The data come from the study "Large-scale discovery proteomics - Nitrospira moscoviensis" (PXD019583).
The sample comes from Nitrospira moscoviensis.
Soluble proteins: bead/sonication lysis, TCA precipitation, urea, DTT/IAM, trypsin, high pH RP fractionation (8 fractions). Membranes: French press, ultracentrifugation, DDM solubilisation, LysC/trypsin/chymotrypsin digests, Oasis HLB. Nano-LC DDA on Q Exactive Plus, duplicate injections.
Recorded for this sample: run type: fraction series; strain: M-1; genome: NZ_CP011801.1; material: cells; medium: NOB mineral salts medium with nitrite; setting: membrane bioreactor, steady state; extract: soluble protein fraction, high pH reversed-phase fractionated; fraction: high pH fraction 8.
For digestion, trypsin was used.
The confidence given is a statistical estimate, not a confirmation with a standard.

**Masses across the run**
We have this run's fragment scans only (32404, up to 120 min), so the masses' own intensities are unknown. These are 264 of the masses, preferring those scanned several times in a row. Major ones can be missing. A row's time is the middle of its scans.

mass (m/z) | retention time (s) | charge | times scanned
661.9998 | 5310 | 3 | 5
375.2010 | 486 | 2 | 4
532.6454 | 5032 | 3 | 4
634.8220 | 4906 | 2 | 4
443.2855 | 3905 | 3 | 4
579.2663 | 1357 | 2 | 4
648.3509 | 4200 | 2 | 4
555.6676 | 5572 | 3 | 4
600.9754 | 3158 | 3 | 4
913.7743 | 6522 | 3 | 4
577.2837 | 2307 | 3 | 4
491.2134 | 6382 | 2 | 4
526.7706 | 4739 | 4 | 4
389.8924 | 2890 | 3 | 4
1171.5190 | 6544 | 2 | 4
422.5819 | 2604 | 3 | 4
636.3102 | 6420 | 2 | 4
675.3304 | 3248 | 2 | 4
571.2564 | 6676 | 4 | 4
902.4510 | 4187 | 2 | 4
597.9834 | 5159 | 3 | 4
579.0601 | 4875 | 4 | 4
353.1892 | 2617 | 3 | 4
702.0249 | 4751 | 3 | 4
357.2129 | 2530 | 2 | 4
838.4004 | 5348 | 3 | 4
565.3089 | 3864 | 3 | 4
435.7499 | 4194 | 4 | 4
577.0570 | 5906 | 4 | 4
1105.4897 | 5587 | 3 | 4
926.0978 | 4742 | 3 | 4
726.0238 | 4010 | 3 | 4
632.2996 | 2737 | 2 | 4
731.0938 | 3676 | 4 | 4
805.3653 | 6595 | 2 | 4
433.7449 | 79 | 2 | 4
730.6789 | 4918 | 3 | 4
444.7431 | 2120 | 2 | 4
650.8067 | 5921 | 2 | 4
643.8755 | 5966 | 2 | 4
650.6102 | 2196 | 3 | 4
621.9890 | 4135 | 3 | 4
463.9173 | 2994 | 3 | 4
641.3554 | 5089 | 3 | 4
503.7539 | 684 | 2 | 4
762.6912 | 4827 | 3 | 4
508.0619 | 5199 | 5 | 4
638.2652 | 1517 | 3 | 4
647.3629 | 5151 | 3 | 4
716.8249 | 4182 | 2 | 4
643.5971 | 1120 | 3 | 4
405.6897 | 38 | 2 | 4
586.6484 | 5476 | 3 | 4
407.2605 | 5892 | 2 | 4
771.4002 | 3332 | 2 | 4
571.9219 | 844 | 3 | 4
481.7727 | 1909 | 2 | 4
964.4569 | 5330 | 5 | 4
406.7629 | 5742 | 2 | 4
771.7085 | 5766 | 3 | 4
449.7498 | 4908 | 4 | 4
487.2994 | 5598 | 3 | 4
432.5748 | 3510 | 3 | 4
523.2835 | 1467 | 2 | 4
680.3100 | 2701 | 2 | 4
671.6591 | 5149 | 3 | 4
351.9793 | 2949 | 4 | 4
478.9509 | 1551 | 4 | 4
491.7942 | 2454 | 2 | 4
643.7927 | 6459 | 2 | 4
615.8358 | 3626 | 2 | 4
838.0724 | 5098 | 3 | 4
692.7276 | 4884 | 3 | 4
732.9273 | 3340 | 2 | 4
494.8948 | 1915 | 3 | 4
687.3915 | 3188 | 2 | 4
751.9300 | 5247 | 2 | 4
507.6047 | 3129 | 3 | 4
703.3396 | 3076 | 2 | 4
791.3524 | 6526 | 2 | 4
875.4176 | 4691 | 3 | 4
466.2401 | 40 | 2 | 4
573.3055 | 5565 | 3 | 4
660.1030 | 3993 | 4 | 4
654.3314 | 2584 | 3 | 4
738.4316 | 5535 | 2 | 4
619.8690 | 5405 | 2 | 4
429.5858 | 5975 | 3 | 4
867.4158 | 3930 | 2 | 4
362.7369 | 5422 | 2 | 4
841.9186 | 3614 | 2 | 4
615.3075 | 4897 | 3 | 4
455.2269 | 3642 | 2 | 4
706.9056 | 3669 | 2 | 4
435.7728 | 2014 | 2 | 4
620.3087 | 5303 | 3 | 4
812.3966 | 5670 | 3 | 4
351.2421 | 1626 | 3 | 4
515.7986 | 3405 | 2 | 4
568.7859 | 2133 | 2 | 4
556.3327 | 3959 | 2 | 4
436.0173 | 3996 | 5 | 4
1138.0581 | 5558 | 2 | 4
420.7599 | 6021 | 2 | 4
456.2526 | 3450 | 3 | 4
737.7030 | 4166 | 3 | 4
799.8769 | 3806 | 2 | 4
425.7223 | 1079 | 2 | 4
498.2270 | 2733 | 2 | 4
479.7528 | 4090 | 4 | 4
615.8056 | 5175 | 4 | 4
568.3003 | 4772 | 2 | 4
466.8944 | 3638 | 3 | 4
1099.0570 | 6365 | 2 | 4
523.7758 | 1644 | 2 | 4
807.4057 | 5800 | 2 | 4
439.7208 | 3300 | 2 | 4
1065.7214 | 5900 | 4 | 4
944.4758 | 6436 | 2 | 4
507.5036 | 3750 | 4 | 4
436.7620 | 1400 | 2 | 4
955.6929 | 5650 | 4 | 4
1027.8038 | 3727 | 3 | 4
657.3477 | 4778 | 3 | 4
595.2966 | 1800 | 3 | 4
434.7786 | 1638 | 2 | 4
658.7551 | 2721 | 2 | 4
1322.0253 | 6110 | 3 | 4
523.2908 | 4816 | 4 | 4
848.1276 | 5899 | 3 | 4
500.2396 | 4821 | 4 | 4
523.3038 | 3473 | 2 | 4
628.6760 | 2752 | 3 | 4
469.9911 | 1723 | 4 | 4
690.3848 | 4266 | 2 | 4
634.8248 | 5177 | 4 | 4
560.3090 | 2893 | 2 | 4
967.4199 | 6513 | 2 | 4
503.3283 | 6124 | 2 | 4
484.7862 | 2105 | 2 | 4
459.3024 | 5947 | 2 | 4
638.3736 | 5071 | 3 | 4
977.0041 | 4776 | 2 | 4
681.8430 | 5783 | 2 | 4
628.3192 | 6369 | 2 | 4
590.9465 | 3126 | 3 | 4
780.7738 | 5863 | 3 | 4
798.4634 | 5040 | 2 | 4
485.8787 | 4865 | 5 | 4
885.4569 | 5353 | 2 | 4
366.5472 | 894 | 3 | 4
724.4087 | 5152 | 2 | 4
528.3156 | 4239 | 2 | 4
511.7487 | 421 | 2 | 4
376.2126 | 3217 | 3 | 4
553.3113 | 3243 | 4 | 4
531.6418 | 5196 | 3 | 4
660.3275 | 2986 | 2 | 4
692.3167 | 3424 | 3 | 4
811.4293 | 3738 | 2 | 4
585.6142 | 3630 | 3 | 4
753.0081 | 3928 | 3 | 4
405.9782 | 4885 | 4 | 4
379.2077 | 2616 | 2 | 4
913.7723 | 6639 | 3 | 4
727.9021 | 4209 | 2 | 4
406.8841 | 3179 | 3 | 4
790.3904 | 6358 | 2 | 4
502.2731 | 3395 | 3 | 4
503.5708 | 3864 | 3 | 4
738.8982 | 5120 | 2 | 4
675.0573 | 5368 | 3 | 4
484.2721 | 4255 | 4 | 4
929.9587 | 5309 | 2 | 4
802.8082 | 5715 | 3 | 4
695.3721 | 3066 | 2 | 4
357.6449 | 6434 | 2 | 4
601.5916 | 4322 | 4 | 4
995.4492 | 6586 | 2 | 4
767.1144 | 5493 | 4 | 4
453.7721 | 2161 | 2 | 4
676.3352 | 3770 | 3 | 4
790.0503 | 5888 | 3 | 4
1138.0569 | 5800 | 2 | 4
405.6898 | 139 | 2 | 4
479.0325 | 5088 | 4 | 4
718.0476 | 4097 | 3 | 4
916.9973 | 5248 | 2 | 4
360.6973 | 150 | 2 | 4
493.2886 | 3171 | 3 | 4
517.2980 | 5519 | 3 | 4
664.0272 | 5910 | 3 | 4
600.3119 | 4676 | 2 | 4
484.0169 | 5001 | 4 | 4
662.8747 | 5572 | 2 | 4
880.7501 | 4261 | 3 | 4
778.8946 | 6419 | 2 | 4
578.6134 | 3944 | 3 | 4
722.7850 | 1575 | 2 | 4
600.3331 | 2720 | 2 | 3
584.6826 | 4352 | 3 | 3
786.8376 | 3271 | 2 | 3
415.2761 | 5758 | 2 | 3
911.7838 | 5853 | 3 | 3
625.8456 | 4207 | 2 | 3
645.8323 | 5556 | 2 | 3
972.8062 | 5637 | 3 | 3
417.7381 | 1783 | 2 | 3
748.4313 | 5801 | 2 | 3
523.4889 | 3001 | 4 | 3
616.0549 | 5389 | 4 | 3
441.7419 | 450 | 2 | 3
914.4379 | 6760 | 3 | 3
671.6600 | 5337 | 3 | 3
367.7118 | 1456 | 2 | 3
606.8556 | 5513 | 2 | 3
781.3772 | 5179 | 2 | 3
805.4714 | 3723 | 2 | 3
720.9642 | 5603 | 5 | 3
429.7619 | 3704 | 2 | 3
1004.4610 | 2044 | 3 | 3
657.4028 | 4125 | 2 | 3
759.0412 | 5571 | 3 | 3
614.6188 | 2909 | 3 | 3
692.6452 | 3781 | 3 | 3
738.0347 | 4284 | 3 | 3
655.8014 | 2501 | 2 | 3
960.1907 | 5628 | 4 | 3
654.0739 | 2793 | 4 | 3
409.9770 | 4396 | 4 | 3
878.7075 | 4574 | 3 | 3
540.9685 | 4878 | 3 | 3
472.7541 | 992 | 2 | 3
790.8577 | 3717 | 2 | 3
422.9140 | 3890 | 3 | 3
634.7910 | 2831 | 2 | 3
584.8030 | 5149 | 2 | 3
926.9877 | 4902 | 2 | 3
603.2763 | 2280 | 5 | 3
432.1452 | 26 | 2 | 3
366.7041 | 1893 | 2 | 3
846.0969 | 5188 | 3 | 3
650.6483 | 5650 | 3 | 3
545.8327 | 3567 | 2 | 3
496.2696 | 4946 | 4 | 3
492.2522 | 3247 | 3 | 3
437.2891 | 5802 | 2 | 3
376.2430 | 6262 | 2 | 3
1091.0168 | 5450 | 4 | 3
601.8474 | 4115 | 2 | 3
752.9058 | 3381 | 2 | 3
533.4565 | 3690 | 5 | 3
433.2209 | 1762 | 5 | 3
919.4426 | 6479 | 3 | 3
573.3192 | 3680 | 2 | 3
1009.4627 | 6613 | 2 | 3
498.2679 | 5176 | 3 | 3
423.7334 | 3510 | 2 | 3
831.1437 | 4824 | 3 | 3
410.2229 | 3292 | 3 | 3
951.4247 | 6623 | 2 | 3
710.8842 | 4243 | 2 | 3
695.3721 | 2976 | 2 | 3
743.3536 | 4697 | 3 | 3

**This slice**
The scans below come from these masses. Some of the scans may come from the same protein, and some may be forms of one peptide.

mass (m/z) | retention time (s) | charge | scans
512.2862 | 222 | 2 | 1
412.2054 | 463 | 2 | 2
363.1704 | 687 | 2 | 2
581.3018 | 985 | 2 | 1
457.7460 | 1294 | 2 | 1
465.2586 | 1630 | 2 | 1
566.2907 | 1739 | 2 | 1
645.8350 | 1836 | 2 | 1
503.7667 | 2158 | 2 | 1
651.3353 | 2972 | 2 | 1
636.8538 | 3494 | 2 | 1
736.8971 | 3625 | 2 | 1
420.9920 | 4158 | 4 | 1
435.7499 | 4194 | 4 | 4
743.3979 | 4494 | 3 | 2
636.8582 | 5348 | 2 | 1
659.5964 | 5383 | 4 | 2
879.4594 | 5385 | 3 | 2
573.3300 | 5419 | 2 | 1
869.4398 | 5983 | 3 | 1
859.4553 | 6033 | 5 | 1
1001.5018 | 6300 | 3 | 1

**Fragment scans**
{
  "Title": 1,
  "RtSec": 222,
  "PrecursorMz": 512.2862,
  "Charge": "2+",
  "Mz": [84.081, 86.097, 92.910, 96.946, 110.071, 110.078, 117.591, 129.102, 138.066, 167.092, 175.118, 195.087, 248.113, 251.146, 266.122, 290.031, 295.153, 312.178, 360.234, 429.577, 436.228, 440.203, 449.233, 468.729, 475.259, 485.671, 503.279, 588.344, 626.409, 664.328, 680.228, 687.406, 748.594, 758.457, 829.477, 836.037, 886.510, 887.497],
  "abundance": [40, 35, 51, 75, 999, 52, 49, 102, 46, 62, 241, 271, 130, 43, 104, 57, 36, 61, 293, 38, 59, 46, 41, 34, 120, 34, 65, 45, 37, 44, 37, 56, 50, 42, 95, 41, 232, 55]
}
Peptide call: GHALNEVRK, low, 55% / HGALNEVRK, very low, 30%
Fragment annotation under the best match:
K-NH3 immonium	84.081
L/I immonium	86.097
H immonium	110.071
y1-H2O	129.102
a2	167.092
b2	195.087
b3-H2O	248.113
b3	266.122
int(HALN)	436.228
y8-NH3 2+	475.259
precursor-H2O 2+	503.279
y6	758.457
y7	829.477

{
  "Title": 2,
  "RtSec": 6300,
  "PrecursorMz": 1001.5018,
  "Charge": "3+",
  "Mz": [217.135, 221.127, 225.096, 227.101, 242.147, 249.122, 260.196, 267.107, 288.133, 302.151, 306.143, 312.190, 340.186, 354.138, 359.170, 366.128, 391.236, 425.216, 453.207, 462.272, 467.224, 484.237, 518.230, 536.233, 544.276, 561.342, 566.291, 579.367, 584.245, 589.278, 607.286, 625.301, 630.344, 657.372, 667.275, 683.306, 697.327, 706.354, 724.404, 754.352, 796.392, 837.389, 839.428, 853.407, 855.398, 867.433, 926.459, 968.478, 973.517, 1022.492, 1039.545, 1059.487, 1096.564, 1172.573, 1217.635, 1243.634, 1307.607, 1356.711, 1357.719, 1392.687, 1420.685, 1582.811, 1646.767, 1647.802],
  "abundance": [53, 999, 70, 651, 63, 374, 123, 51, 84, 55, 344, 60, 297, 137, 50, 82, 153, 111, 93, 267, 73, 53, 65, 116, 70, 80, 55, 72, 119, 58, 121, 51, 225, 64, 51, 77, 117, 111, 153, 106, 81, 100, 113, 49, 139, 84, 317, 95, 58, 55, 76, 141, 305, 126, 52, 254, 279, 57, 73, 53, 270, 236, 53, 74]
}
Peptide call: TFGFTAVMVSHEIPEIFGISDYVAMLK, high, 99%
Fragment annotation:
a2	221.127
int(SH)	225.096
int(PE)	227.101
b2	249.122
y2	260.196
int(HE)	267.107
b3-H2O	288.133
int(AVM)	302.151
b3	306.143
int(EIP)	340.186
int(SHE)	354.138
int(SDY)	366.128
y3	391.236
a4	425.216
b4	453.207
y4	462.272
int(SHEI)	467.224
int(PEIFG)	544.276
y5	561.342
b6-H2O	607.286
b6	625.301
b7-H2O	706.354
y6	724.404
b8-H2O	837.389
y7	839.428
b8	855.398
y8	926.459
y9	1039.545
y10	1096.564
y11	1243.634
b12	1307.607
y12	1356.711
y12 isotope	1357.719
a13	1392.687
b13	1420.685
y14	1582.811
b15	1646.767

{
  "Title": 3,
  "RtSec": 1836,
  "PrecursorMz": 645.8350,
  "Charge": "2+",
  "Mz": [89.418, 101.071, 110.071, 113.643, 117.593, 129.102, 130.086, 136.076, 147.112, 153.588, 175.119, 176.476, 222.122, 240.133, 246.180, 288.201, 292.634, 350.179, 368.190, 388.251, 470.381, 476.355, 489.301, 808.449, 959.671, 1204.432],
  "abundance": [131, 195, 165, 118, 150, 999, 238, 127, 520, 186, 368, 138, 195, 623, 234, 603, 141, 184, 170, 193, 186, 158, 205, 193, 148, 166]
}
Peptide call: [Gln->pyro-Glu]-QKQDGYVTAAVK, high, 99%
Fragment annotation:
Q immonium	101.071
y1-H2O	129.102
y1-NH3	130.086
Y immonium	136.076
y1	147.112
b2-H2O	222.122
b2	240.133
y2	246.180
b3-H2O	350.179
b3	368.190
y4	388.251
y5	489.301
y8	808.449

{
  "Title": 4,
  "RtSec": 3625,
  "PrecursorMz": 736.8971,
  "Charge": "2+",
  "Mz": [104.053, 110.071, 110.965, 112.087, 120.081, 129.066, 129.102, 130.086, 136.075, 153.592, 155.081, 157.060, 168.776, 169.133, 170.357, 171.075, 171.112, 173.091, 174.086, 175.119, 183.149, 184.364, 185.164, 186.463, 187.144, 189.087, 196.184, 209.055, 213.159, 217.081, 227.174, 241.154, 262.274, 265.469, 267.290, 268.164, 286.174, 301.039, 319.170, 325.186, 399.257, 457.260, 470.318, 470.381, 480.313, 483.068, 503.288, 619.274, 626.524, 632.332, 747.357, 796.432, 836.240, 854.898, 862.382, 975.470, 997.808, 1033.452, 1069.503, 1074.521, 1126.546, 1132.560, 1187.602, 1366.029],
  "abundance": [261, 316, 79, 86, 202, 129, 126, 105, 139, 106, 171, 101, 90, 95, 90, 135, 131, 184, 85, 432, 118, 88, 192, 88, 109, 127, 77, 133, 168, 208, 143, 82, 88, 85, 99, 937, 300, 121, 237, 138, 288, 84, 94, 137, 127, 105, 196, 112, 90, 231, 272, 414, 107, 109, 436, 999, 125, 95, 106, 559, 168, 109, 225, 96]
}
Peptide call: ATILVIDDEQSIR, high, 99%
Fragment annotation:
R-NH3 immonium	112.087
b2-H2O	155.081
b2	173.091
y1	175.119
b3-H2O	268.164
b3	286.174
b4	399.257
b5-H2O	480.313
y4	503.288
y5	632.332
y6	747.357
y7	862.382
y8	975.470
y9	1074.521

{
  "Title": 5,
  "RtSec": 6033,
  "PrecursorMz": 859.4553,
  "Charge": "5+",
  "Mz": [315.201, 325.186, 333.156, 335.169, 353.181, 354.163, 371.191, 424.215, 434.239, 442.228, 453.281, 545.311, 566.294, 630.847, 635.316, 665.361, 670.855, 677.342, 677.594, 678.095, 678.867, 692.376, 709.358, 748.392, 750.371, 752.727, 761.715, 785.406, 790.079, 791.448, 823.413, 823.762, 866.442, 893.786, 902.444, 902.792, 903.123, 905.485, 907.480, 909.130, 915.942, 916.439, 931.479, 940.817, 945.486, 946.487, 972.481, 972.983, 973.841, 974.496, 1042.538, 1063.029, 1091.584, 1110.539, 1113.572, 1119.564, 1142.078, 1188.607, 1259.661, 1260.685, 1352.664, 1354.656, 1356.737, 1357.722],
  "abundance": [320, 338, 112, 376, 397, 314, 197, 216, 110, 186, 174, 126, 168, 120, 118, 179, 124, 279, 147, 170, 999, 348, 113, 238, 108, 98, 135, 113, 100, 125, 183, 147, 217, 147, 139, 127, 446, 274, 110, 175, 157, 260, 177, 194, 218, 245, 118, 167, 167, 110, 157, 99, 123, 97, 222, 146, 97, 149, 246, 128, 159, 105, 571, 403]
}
Peptide call: QEIAPNLKPGSYLAFGHGFNIHFGQIVPPASVNVFMVAPK selected as M+1, medium, 80%
Fragment annotation:
y3	315.201
int(PNL)	325.186
int(FGQ)	333.156
b3-H2O	353.181
b3-NH3	354.163
b3	371.191
b4-H2O	424.215
b4	442.228
int(PNLK)	453.281
y5	545.311
int(PPASVN)	566.294
b6-H2O	635.316
y13 2+	678.867
y6	692.376
b7-H2O	748.392
y7	791.448
y23 3+	823.762
y8	905.485
b26 3+	946.487
b20-NH3 2+	1063.029
y10	1091.584
b21-NH3 2+	1119.564
y12	1259.661
y13	1356.737

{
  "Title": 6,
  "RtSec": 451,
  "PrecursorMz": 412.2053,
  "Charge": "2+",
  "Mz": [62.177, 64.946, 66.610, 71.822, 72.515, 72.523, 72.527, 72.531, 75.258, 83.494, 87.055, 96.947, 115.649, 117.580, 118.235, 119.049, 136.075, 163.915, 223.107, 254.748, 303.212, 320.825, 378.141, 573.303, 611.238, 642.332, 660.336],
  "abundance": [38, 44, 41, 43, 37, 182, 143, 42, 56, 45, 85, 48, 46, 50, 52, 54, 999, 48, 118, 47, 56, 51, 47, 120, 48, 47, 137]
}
Peptide call: YSNGNLR, fairly high, 90%
Fragment annotation:
N immonium	87.055
Y immonium	136.075
a2	223.107
y5	573.303
y6-H2O	642.332
y6	660.336

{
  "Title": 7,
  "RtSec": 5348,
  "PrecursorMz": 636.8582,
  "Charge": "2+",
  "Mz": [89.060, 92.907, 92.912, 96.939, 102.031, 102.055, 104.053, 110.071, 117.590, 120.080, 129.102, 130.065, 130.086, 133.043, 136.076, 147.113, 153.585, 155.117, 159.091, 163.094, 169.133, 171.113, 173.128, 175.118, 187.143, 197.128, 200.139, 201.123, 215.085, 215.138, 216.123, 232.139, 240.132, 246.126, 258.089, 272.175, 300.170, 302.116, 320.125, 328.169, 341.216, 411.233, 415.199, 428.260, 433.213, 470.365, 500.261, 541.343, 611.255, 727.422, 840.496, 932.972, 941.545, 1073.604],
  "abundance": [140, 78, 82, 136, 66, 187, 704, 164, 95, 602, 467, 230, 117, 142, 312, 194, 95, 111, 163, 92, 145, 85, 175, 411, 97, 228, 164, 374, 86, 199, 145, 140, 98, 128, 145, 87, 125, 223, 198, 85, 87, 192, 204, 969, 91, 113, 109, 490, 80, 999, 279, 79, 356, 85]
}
Peptide call: LSMTLWLPVGR, high, 99%
Fragment annotation:
M immonium	104.053
W immonium	159.091
int(PV-CO)	169.133
a2	173.128
y1	175.118
int(TL-CO)	187.143
int(PV)	197.128
b2	201.123
int(TL)	215.138
y2	232.139
int(LW-CO)	272.175
int(LW)	300.170
int(SMT-H2O)	302.116
int(SMT)	320.125
y4-NH3	411.233
b4-H2O	415.199
y4	428.260
b4	433.213
y5	541.343
y6	727.422
y8	941.545

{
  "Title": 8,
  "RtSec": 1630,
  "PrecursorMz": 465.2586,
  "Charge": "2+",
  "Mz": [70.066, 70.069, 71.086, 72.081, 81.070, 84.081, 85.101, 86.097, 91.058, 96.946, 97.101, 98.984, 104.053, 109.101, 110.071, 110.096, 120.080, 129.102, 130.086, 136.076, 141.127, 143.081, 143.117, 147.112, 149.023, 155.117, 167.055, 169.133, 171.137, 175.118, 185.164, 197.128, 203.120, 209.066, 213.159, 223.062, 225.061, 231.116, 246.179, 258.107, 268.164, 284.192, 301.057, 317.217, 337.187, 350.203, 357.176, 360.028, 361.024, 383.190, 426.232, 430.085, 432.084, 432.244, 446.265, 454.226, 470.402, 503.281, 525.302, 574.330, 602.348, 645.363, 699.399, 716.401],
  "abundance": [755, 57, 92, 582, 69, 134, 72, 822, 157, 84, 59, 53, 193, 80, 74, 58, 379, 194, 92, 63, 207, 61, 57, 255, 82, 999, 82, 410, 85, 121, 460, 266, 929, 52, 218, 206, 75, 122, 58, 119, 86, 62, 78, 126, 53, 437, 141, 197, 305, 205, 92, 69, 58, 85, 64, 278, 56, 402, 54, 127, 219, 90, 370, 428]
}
Peptide call: VMPVADAVK, high, 99%
Fragment annotation:
P immonium	70.066
V immonium	72.081
K-NH3 immonium	84.081
M immonium	104.053
y1-H2O	129.102
y1-NH3	130.086
y1	147.112
a2	203.120
b2	231.116
y2	246.179
int(ADA)	258.107
int(PVA)	268.164
y3	317.217
y7 2+	350.203
int(VADA)	357.176
int(PVAD)	383.190
y4	432.244
int(PVADA)	454.226
y5	503.281
y6	602.348
y7	699.399

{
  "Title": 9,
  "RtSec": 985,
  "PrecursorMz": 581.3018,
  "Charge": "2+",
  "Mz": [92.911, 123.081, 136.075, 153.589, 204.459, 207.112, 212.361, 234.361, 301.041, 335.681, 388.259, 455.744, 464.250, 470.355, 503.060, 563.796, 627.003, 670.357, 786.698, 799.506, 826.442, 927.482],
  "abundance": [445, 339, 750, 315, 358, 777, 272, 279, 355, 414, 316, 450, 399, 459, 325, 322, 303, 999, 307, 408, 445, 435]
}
Peptide call: YATGVGHVTTR, fairly high, 90%
Fragment annotation:
Y immonium	136.075
a2	207.112
y6 2+	335.681
y9-NH3 2+	455.744
y9 2+	464.250
y6	670.357
y8	826.442
y9	927.482

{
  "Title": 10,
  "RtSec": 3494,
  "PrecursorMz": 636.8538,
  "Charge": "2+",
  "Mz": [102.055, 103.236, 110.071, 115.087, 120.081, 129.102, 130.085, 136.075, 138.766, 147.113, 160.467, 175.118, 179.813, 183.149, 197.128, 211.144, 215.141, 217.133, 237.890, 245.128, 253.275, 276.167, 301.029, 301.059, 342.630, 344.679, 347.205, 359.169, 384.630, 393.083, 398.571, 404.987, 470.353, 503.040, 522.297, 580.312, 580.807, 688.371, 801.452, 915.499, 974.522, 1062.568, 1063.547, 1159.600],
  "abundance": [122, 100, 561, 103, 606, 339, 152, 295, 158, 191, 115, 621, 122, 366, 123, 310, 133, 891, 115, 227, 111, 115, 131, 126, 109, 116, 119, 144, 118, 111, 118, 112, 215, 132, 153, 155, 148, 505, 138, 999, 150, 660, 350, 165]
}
Peptide call: IPFGGISANQLR, high, 99%
Fragment annotation:
F immonium	120.081
y1	175.118
a2	183.149
b2	211.144
int(PF-CO)	217.133
int(PF)	245.128
int(PFGG)	359.169
y11 2+	580.312
y6	688.371
y7	801.452
y9	915.499
y10	1062.568

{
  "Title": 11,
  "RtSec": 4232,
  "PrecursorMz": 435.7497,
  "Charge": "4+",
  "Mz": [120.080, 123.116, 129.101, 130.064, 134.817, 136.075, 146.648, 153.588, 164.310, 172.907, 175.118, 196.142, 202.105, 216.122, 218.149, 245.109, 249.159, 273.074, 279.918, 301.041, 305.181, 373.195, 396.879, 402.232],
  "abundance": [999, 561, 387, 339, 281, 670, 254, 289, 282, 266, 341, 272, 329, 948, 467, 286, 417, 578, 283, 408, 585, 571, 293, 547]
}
Peptide call: unidentified

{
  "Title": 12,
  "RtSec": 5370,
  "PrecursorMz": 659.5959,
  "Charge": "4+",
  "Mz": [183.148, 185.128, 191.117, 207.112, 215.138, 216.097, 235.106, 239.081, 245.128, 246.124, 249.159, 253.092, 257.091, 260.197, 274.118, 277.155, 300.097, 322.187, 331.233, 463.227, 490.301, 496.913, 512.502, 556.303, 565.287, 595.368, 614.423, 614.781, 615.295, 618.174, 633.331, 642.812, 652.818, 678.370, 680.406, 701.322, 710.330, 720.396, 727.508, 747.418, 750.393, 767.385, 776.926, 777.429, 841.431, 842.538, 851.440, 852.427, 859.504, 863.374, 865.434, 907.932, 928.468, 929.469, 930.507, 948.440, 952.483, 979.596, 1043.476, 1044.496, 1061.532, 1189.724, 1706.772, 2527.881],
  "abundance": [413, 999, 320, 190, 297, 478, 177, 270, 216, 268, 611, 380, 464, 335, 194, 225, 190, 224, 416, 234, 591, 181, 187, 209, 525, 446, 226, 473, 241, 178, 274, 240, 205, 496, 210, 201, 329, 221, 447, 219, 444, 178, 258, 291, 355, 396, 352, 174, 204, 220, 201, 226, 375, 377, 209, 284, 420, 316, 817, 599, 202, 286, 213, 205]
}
Peptide call: IAFSGC[Carbamidomethyl]LHDC[Carbamidomethyl]ALTPIHDIGLLALK, fairly high, 90%
Fragment annotation:
b2	185.128
y2	260.197
y3	331.233
int(PIHD)	463.227
y9 2+	490.301
y11 2+	595.368
y6	614.423
int(PIHDIG)	633.331
y7	727.508
y23 3+	841.431
y8	842.538
y9	979.596
y11	1189.724

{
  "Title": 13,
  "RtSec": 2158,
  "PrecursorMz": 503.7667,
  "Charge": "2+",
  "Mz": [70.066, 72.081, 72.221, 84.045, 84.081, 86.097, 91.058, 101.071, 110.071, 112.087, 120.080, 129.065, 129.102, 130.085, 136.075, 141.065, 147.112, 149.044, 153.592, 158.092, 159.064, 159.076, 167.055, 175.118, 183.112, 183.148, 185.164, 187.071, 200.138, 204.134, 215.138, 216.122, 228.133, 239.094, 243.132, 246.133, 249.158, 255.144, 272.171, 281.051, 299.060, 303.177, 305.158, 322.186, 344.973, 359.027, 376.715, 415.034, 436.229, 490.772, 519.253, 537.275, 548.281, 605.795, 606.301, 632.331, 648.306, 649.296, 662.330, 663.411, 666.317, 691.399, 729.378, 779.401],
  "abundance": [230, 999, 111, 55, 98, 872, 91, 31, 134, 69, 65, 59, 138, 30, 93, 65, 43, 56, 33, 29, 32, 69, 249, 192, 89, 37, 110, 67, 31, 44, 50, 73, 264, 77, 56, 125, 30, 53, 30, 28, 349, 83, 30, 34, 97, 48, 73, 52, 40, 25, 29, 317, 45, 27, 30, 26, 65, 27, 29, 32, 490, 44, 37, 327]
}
Peptide call: AGVIETNFR, high, 99%
Fragment annotation:
V immonium	72.081
E-H2O immonium	84.045
L/I immonium	86.097
a2	101.071
R-NH3 immonium	112.087
F immonium	120.080
b2	129.065
y1-NH3	158.092
y1	175.118
a3	200.138
int(IE-CO)	215.138
b3	228.133
int(IE)	243.132
y2-NH3	305.158
y2	322.186
y3	436.229
y4	537.275
y5-H2O	648.306
y5-NH3	649.296
y5	666.317
y6	779.401

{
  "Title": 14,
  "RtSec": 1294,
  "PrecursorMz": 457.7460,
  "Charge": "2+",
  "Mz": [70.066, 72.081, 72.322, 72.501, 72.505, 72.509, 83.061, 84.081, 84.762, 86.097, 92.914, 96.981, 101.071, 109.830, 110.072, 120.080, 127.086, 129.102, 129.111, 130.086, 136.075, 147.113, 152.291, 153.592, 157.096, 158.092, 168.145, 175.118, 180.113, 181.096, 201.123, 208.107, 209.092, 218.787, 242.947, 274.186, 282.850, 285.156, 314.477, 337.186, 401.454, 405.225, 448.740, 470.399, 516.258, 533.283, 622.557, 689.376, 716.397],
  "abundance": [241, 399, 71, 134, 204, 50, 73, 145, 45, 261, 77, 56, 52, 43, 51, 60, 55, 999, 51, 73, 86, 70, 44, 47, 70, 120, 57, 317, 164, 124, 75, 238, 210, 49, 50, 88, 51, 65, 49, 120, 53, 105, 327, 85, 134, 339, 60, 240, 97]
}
Peptide call: QPGVQMVR, high, 99%
Fragment annotation:
P immonium	70.066
V immonium	72.081
a1	101.071
int(GV-CO)	129.102
R immonium	129.111
int(GV)	157.096
y1-NH3	158.092
y1	175.118
b2-H2O	208.107
b2-NH3	209.092
y2	274.186
int(GVQ)	285.156
y3	405.225
precursor-H2O 2+	448.740
y4-NH3	516.258
y4	533.283
y6	689.376

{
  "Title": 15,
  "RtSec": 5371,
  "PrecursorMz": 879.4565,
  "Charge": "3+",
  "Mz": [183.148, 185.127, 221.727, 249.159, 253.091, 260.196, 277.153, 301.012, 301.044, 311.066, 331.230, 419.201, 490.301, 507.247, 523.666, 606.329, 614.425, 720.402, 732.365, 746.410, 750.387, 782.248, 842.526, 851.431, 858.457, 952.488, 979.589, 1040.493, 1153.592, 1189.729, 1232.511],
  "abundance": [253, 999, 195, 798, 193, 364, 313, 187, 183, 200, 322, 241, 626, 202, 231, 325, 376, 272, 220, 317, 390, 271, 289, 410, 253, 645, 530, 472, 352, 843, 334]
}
Peptide call: IAFSGC[Carbamidomethyl]LHDC[Carbamidomethyl]ALTPIHDIGLLALK selected as M+1, fairly high, 90%
Fragment annotation:
b2	185.127
int(HD)	253.091
y2	260.196
y3	331.230
y9 2+	490.301
y6	614.425
y8	842.526
y9	979.589
y11	1189.729
b11	1232.511

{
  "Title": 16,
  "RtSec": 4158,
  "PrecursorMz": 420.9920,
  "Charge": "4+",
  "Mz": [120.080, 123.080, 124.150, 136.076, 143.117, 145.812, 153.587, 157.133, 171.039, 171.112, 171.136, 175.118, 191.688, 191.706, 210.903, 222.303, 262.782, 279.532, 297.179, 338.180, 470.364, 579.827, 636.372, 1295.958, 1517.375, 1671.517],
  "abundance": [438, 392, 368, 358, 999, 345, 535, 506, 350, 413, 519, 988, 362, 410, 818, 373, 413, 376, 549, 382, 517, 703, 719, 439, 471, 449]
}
Peptide call: AVPAAISHLIDVYRR, fairly high, 90%
Fragment annotation:
Y immonium	136.076
a2	143.117
b2	171.112
y1	175.118
y4 2+	297.179
int(ISH)	338.180
y9 2+	579.827
y10 2+	636.372

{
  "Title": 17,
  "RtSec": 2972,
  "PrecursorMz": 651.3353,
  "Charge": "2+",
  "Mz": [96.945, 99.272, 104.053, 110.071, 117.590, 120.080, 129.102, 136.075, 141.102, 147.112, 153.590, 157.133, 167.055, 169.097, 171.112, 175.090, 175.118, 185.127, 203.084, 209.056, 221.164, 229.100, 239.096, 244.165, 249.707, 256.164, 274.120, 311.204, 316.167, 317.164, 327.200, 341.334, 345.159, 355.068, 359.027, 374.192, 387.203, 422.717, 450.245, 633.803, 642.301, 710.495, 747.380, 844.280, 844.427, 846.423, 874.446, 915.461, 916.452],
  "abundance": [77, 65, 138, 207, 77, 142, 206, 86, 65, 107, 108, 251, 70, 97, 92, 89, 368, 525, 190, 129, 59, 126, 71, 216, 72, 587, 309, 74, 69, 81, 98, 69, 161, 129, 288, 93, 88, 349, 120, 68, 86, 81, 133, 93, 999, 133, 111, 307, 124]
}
Peptide call: IAAMAPPAEFQR, high, 99%
Fragment annotation:
M immonium	104.053
F immonium	120.080
int(AP-CO)	141.102
a2	157.133
int(AP)	169.097
int(AM-CO)	175.090
y1	175.118
b2	185.127
int(AM)	203.084
b3	256.164
int(AAM)	274.120
int(AAMA)	345.159
y6 2+	374.192
b4	387.203
y7 2+	422.717
y3	450.245
y6	747.380
y7	844.427
y8	915.461

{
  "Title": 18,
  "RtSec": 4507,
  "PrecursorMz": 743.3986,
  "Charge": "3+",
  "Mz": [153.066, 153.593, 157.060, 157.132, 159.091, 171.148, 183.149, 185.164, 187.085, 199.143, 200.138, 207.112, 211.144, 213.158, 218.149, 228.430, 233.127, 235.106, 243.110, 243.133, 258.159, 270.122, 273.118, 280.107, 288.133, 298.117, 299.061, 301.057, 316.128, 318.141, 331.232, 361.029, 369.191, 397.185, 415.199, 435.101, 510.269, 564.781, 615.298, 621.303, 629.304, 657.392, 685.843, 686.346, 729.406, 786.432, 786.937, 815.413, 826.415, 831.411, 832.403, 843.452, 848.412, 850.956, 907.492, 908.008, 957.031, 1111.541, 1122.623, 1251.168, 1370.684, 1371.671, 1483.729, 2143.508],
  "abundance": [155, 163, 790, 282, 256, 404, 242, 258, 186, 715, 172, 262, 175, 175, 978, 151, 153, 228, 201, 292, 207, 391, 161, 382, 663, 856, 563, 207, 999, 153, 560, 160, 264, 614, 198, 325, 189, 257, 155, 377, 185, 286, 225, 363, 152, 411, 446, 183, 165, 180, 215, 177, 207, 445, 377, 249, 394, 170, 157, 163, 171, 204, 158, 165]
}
Peptide call: EWVLENQANRPVYNALLAK, fairly high, 90%
Fragment annotation:
W immonium	159.091
y2-H2O	200.138
y2	218.149
a2	288.133
b2-H2O	298.117
b2	316.128
y3	331.232
b3-H2O	397.185
b3	415.199
b4-H2O	510.269
y13 2+	729.406
y14 2+	786.432
y14 2+ isotope	786.937
b14-H2O 2+	848.412
y15 2+	850.956
y16 2+	907.492
y17 2+	957.031

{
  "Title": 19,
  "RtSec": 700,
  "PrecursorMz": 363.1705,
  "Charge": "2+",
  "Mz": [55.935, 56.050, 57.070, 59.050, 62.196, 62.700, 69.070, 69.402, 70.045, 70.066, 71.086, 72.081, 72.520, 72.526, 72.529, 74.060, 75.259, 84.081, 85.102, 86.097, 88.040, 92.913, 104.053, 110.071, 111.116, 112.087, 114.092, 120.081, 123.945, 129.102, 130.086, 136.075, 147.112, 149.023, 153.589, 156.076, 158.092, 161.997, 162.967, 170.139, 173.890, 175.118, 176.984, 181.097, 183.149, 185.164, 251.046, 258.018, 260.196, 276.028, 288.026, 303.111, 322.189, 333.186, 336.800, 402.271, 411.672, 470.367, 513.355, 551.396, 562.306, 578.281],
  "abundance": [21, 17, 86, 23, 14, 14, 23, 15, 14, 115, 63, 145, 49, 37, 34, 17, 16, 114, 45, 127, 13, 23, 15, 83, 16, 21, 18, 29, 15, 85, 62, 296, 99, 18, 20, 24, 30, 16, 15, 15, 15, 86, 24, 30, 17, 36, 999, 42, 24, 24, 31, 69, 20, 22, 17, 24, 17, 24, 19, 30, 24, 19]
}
Peptide call: unassigned

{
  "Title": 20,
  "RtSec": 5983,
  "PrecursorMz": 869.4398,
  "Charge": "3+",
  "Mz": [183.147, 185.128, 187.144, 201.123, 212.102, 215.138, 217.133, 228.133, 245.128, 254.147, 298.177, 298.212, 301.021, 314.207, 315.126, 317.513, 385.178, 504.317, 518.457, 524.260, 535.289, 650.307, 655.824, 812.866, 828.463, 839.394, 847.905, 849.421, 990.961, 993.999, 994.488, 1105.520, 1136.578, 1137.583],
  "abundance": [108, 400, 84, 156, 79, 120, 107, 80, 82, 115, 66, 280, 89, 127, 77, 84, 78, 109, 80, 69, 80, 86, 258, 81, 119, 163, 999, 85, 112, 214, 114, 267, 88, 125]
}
Peptide call: ALLVTEGLDPATDAEVFQEFERR, low, 60%
Fragment annotation:
b2	185.128
int(VT)	201.123
b3	298.212
int(LVT)	314.207
y10 2+	655.824
y14-NH3 2+	839.394
y14 2+	847.905
y19 2+	1105.520

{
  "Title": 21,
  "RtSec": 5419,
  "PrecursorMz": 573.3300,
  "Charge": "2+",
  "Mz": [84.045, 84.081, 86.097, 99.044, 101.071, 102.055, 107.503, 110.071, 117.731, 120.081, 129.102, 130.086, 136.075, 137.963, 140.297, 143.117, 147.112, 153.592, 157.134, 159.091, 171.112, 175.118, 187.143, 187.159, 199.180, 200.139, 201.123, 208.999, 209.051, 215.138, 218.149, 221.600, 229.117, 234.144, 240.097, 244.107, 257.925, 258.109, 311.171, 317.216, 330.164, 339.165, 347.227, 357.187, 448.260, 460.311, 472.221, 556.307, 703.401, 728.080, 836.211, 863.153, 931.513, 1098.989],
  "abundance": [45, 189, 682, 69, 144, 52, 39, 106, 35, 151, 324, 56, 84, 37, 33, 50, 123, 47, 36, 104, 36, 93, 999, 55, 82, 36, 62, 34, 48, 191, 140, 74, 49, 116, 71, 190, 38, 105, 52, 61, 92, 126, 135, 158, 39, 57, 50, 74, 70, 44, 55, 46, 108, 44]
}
Peptide call: TLDIGWLLSK, high, 99%
Fragment annotation:
K-NH3 immonium	84.081
L/I immonium	86.097
y1-H2O	129.102
y1-NH3	130.086
int(IG-CO)	143.117
y1	147.112
W immonium	159.091
int(IG)	171.112
a2	187.143
int(LS)	201.123
b2	215.138
int(LD)	229.117
y2	234.144
int(GW)	244.107
b3	330.164
y3	347.227
int(IGW)	357.187
y4	460.311
y8	931.513

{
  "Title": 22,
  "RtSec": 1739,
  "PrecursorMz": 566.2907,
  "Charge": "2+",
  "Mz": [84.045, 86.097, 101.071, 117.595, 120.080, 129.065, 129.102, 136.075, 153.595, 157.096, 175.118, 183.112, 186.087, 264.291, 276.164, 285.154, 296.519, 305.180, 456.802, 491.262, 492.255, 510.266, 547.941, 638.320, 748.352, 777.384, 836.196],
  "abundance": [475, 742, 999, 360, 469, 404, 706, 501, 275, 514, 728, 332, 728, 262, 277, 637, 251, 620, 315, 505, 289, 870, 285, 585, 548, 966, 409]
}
Peptide call: VGQVEQWSAK, high, 99%
Fragment annotation:
E-H2O immonium	84.045
Q immonium	101.071
a2	129.102
b2	157.096
b3	285.154
y3	305.180
y4	491.262
y6	748.352

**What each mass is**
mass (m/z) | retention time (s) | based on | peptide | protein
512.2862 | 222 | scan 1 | GHALNEVRK (uncertain) | yrbF, if the peptide is right
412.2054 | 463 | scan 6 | YSNGNLR | Putative Sulfite reductase, contains SirA-like domain (A0A0K2G838)
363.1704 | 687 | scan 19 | unknown | -
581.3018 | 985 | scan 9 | YATGVGHVTTR | Putative Sulfite reductase, contains SirA-like domain (A0A0K2G838)
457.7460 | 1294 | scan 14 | QPGVQMVR | Putative Sulfite reductase, contains SirA-like domain (A0A0K2G838)
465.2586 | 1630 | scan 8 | VMPVADAVK | ilvC
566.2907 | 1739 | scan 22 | VGQVEQWSAK | tpm
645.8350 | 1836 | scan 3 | [Gln->pyro-Glu]-QKQDGYVTAAVK | Putative Sulfite reductase, contains SirA-like domain (A0A0K2G838)
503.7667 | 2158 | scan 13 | AGVIETNFR | ilvC
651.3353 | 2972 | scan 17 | IAAMAPPAEFQR | yrbF
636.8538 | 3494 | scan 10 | IPFGGISANQLR | Putative Sulfite reductase, contains SirA-like domain (A0A0K2G838)
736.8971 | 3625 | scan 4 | ATILVIDDEQSIR | Response regulator, CheY like (A0A0K2GDA1)
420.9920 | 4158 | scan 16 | AVPAAISHLIDVYRR | Putative Sulfite reductase, contains SirA-like domain (A0A0K2G838)
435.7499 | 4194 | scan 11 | unknown | -
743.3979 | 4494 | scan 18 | EWVLENQANRPVYNALLAK | ilvC
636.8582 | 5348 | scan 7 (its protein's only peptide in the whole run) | LSMTLWLPVGR | PAS domain S-box protein (A0A0K2GAA4) (rests on one peptide)
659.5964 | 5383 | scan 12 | IAFSGC[Carbamidomethyl]LHDC[Carbamidomethyl]ALTPIHDIGLLALK | Putative Sulfite reductase, contains SirA-like domain (A0A0K2G838)
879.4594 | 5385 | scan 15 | IAFSGC[Carbamidomethyl]LHDC[Carbamidomethyl]ALTPIHDIGLLALK selected as M+1 | Putative Sulfite reductase, contains SirA-like domain (A0A0K2G838)
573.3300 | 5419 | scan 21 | TLDIGWLLSK | tpm
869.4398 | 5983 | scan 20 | ALLVTEGLDPATDAEVFQEFERR (uncertain) | Putative Sulfite reductase, contains SirA-like domain (A0A0K2G838), if the peptide is right
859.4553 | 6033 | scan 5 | QEIAPNLKPGSYLAFGHGFNIHFGQIVPPASVNVFMVAPK selected as M+1 (uncertain) | ilvC, if the peptide is right
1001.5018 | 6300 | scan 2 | TFGFTAVMVSHEIPEIFGISDYVAMLK | yrbF

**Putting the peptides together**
- Scans 2 and 17: 2 peptides of Toluene transporter subunit: ATP-binding component of ABC superfamily (yrbF, A0A0K2G874). These scans cover residues 186-212 and 216-227 of its 252 residues. Scan 1 may belong here too.
- Scans 3, 6, 9, 10, 12, 14, 15 and 16: 7 peptides of Putative Sulfite reductase, contains SirA-like domain (NITMOv2_0334, A0A0K2G838). These scans cover residues 59-66, 69-80, 89-99, 179-202, 345-356, 377-383 and 523-537 of its 832 residues. Scan 20 may belong here too.
- Scans 8, 13 and 18: 3 peptides of Ketol-acid reductoisomerase (NADP(+)) (ilvC, A0A0K2G8M2). These scans cover residues 62-70, 175-183 and 288-306 of its 337 residues. Scan 5 may belong here too.
- Scans 21 and 22: 2 peptides of Thiopurine S-methyltransferase (tpm, A0A0K2GB89). These scans cover residues 49-58 and 88-97 of its 212 residues.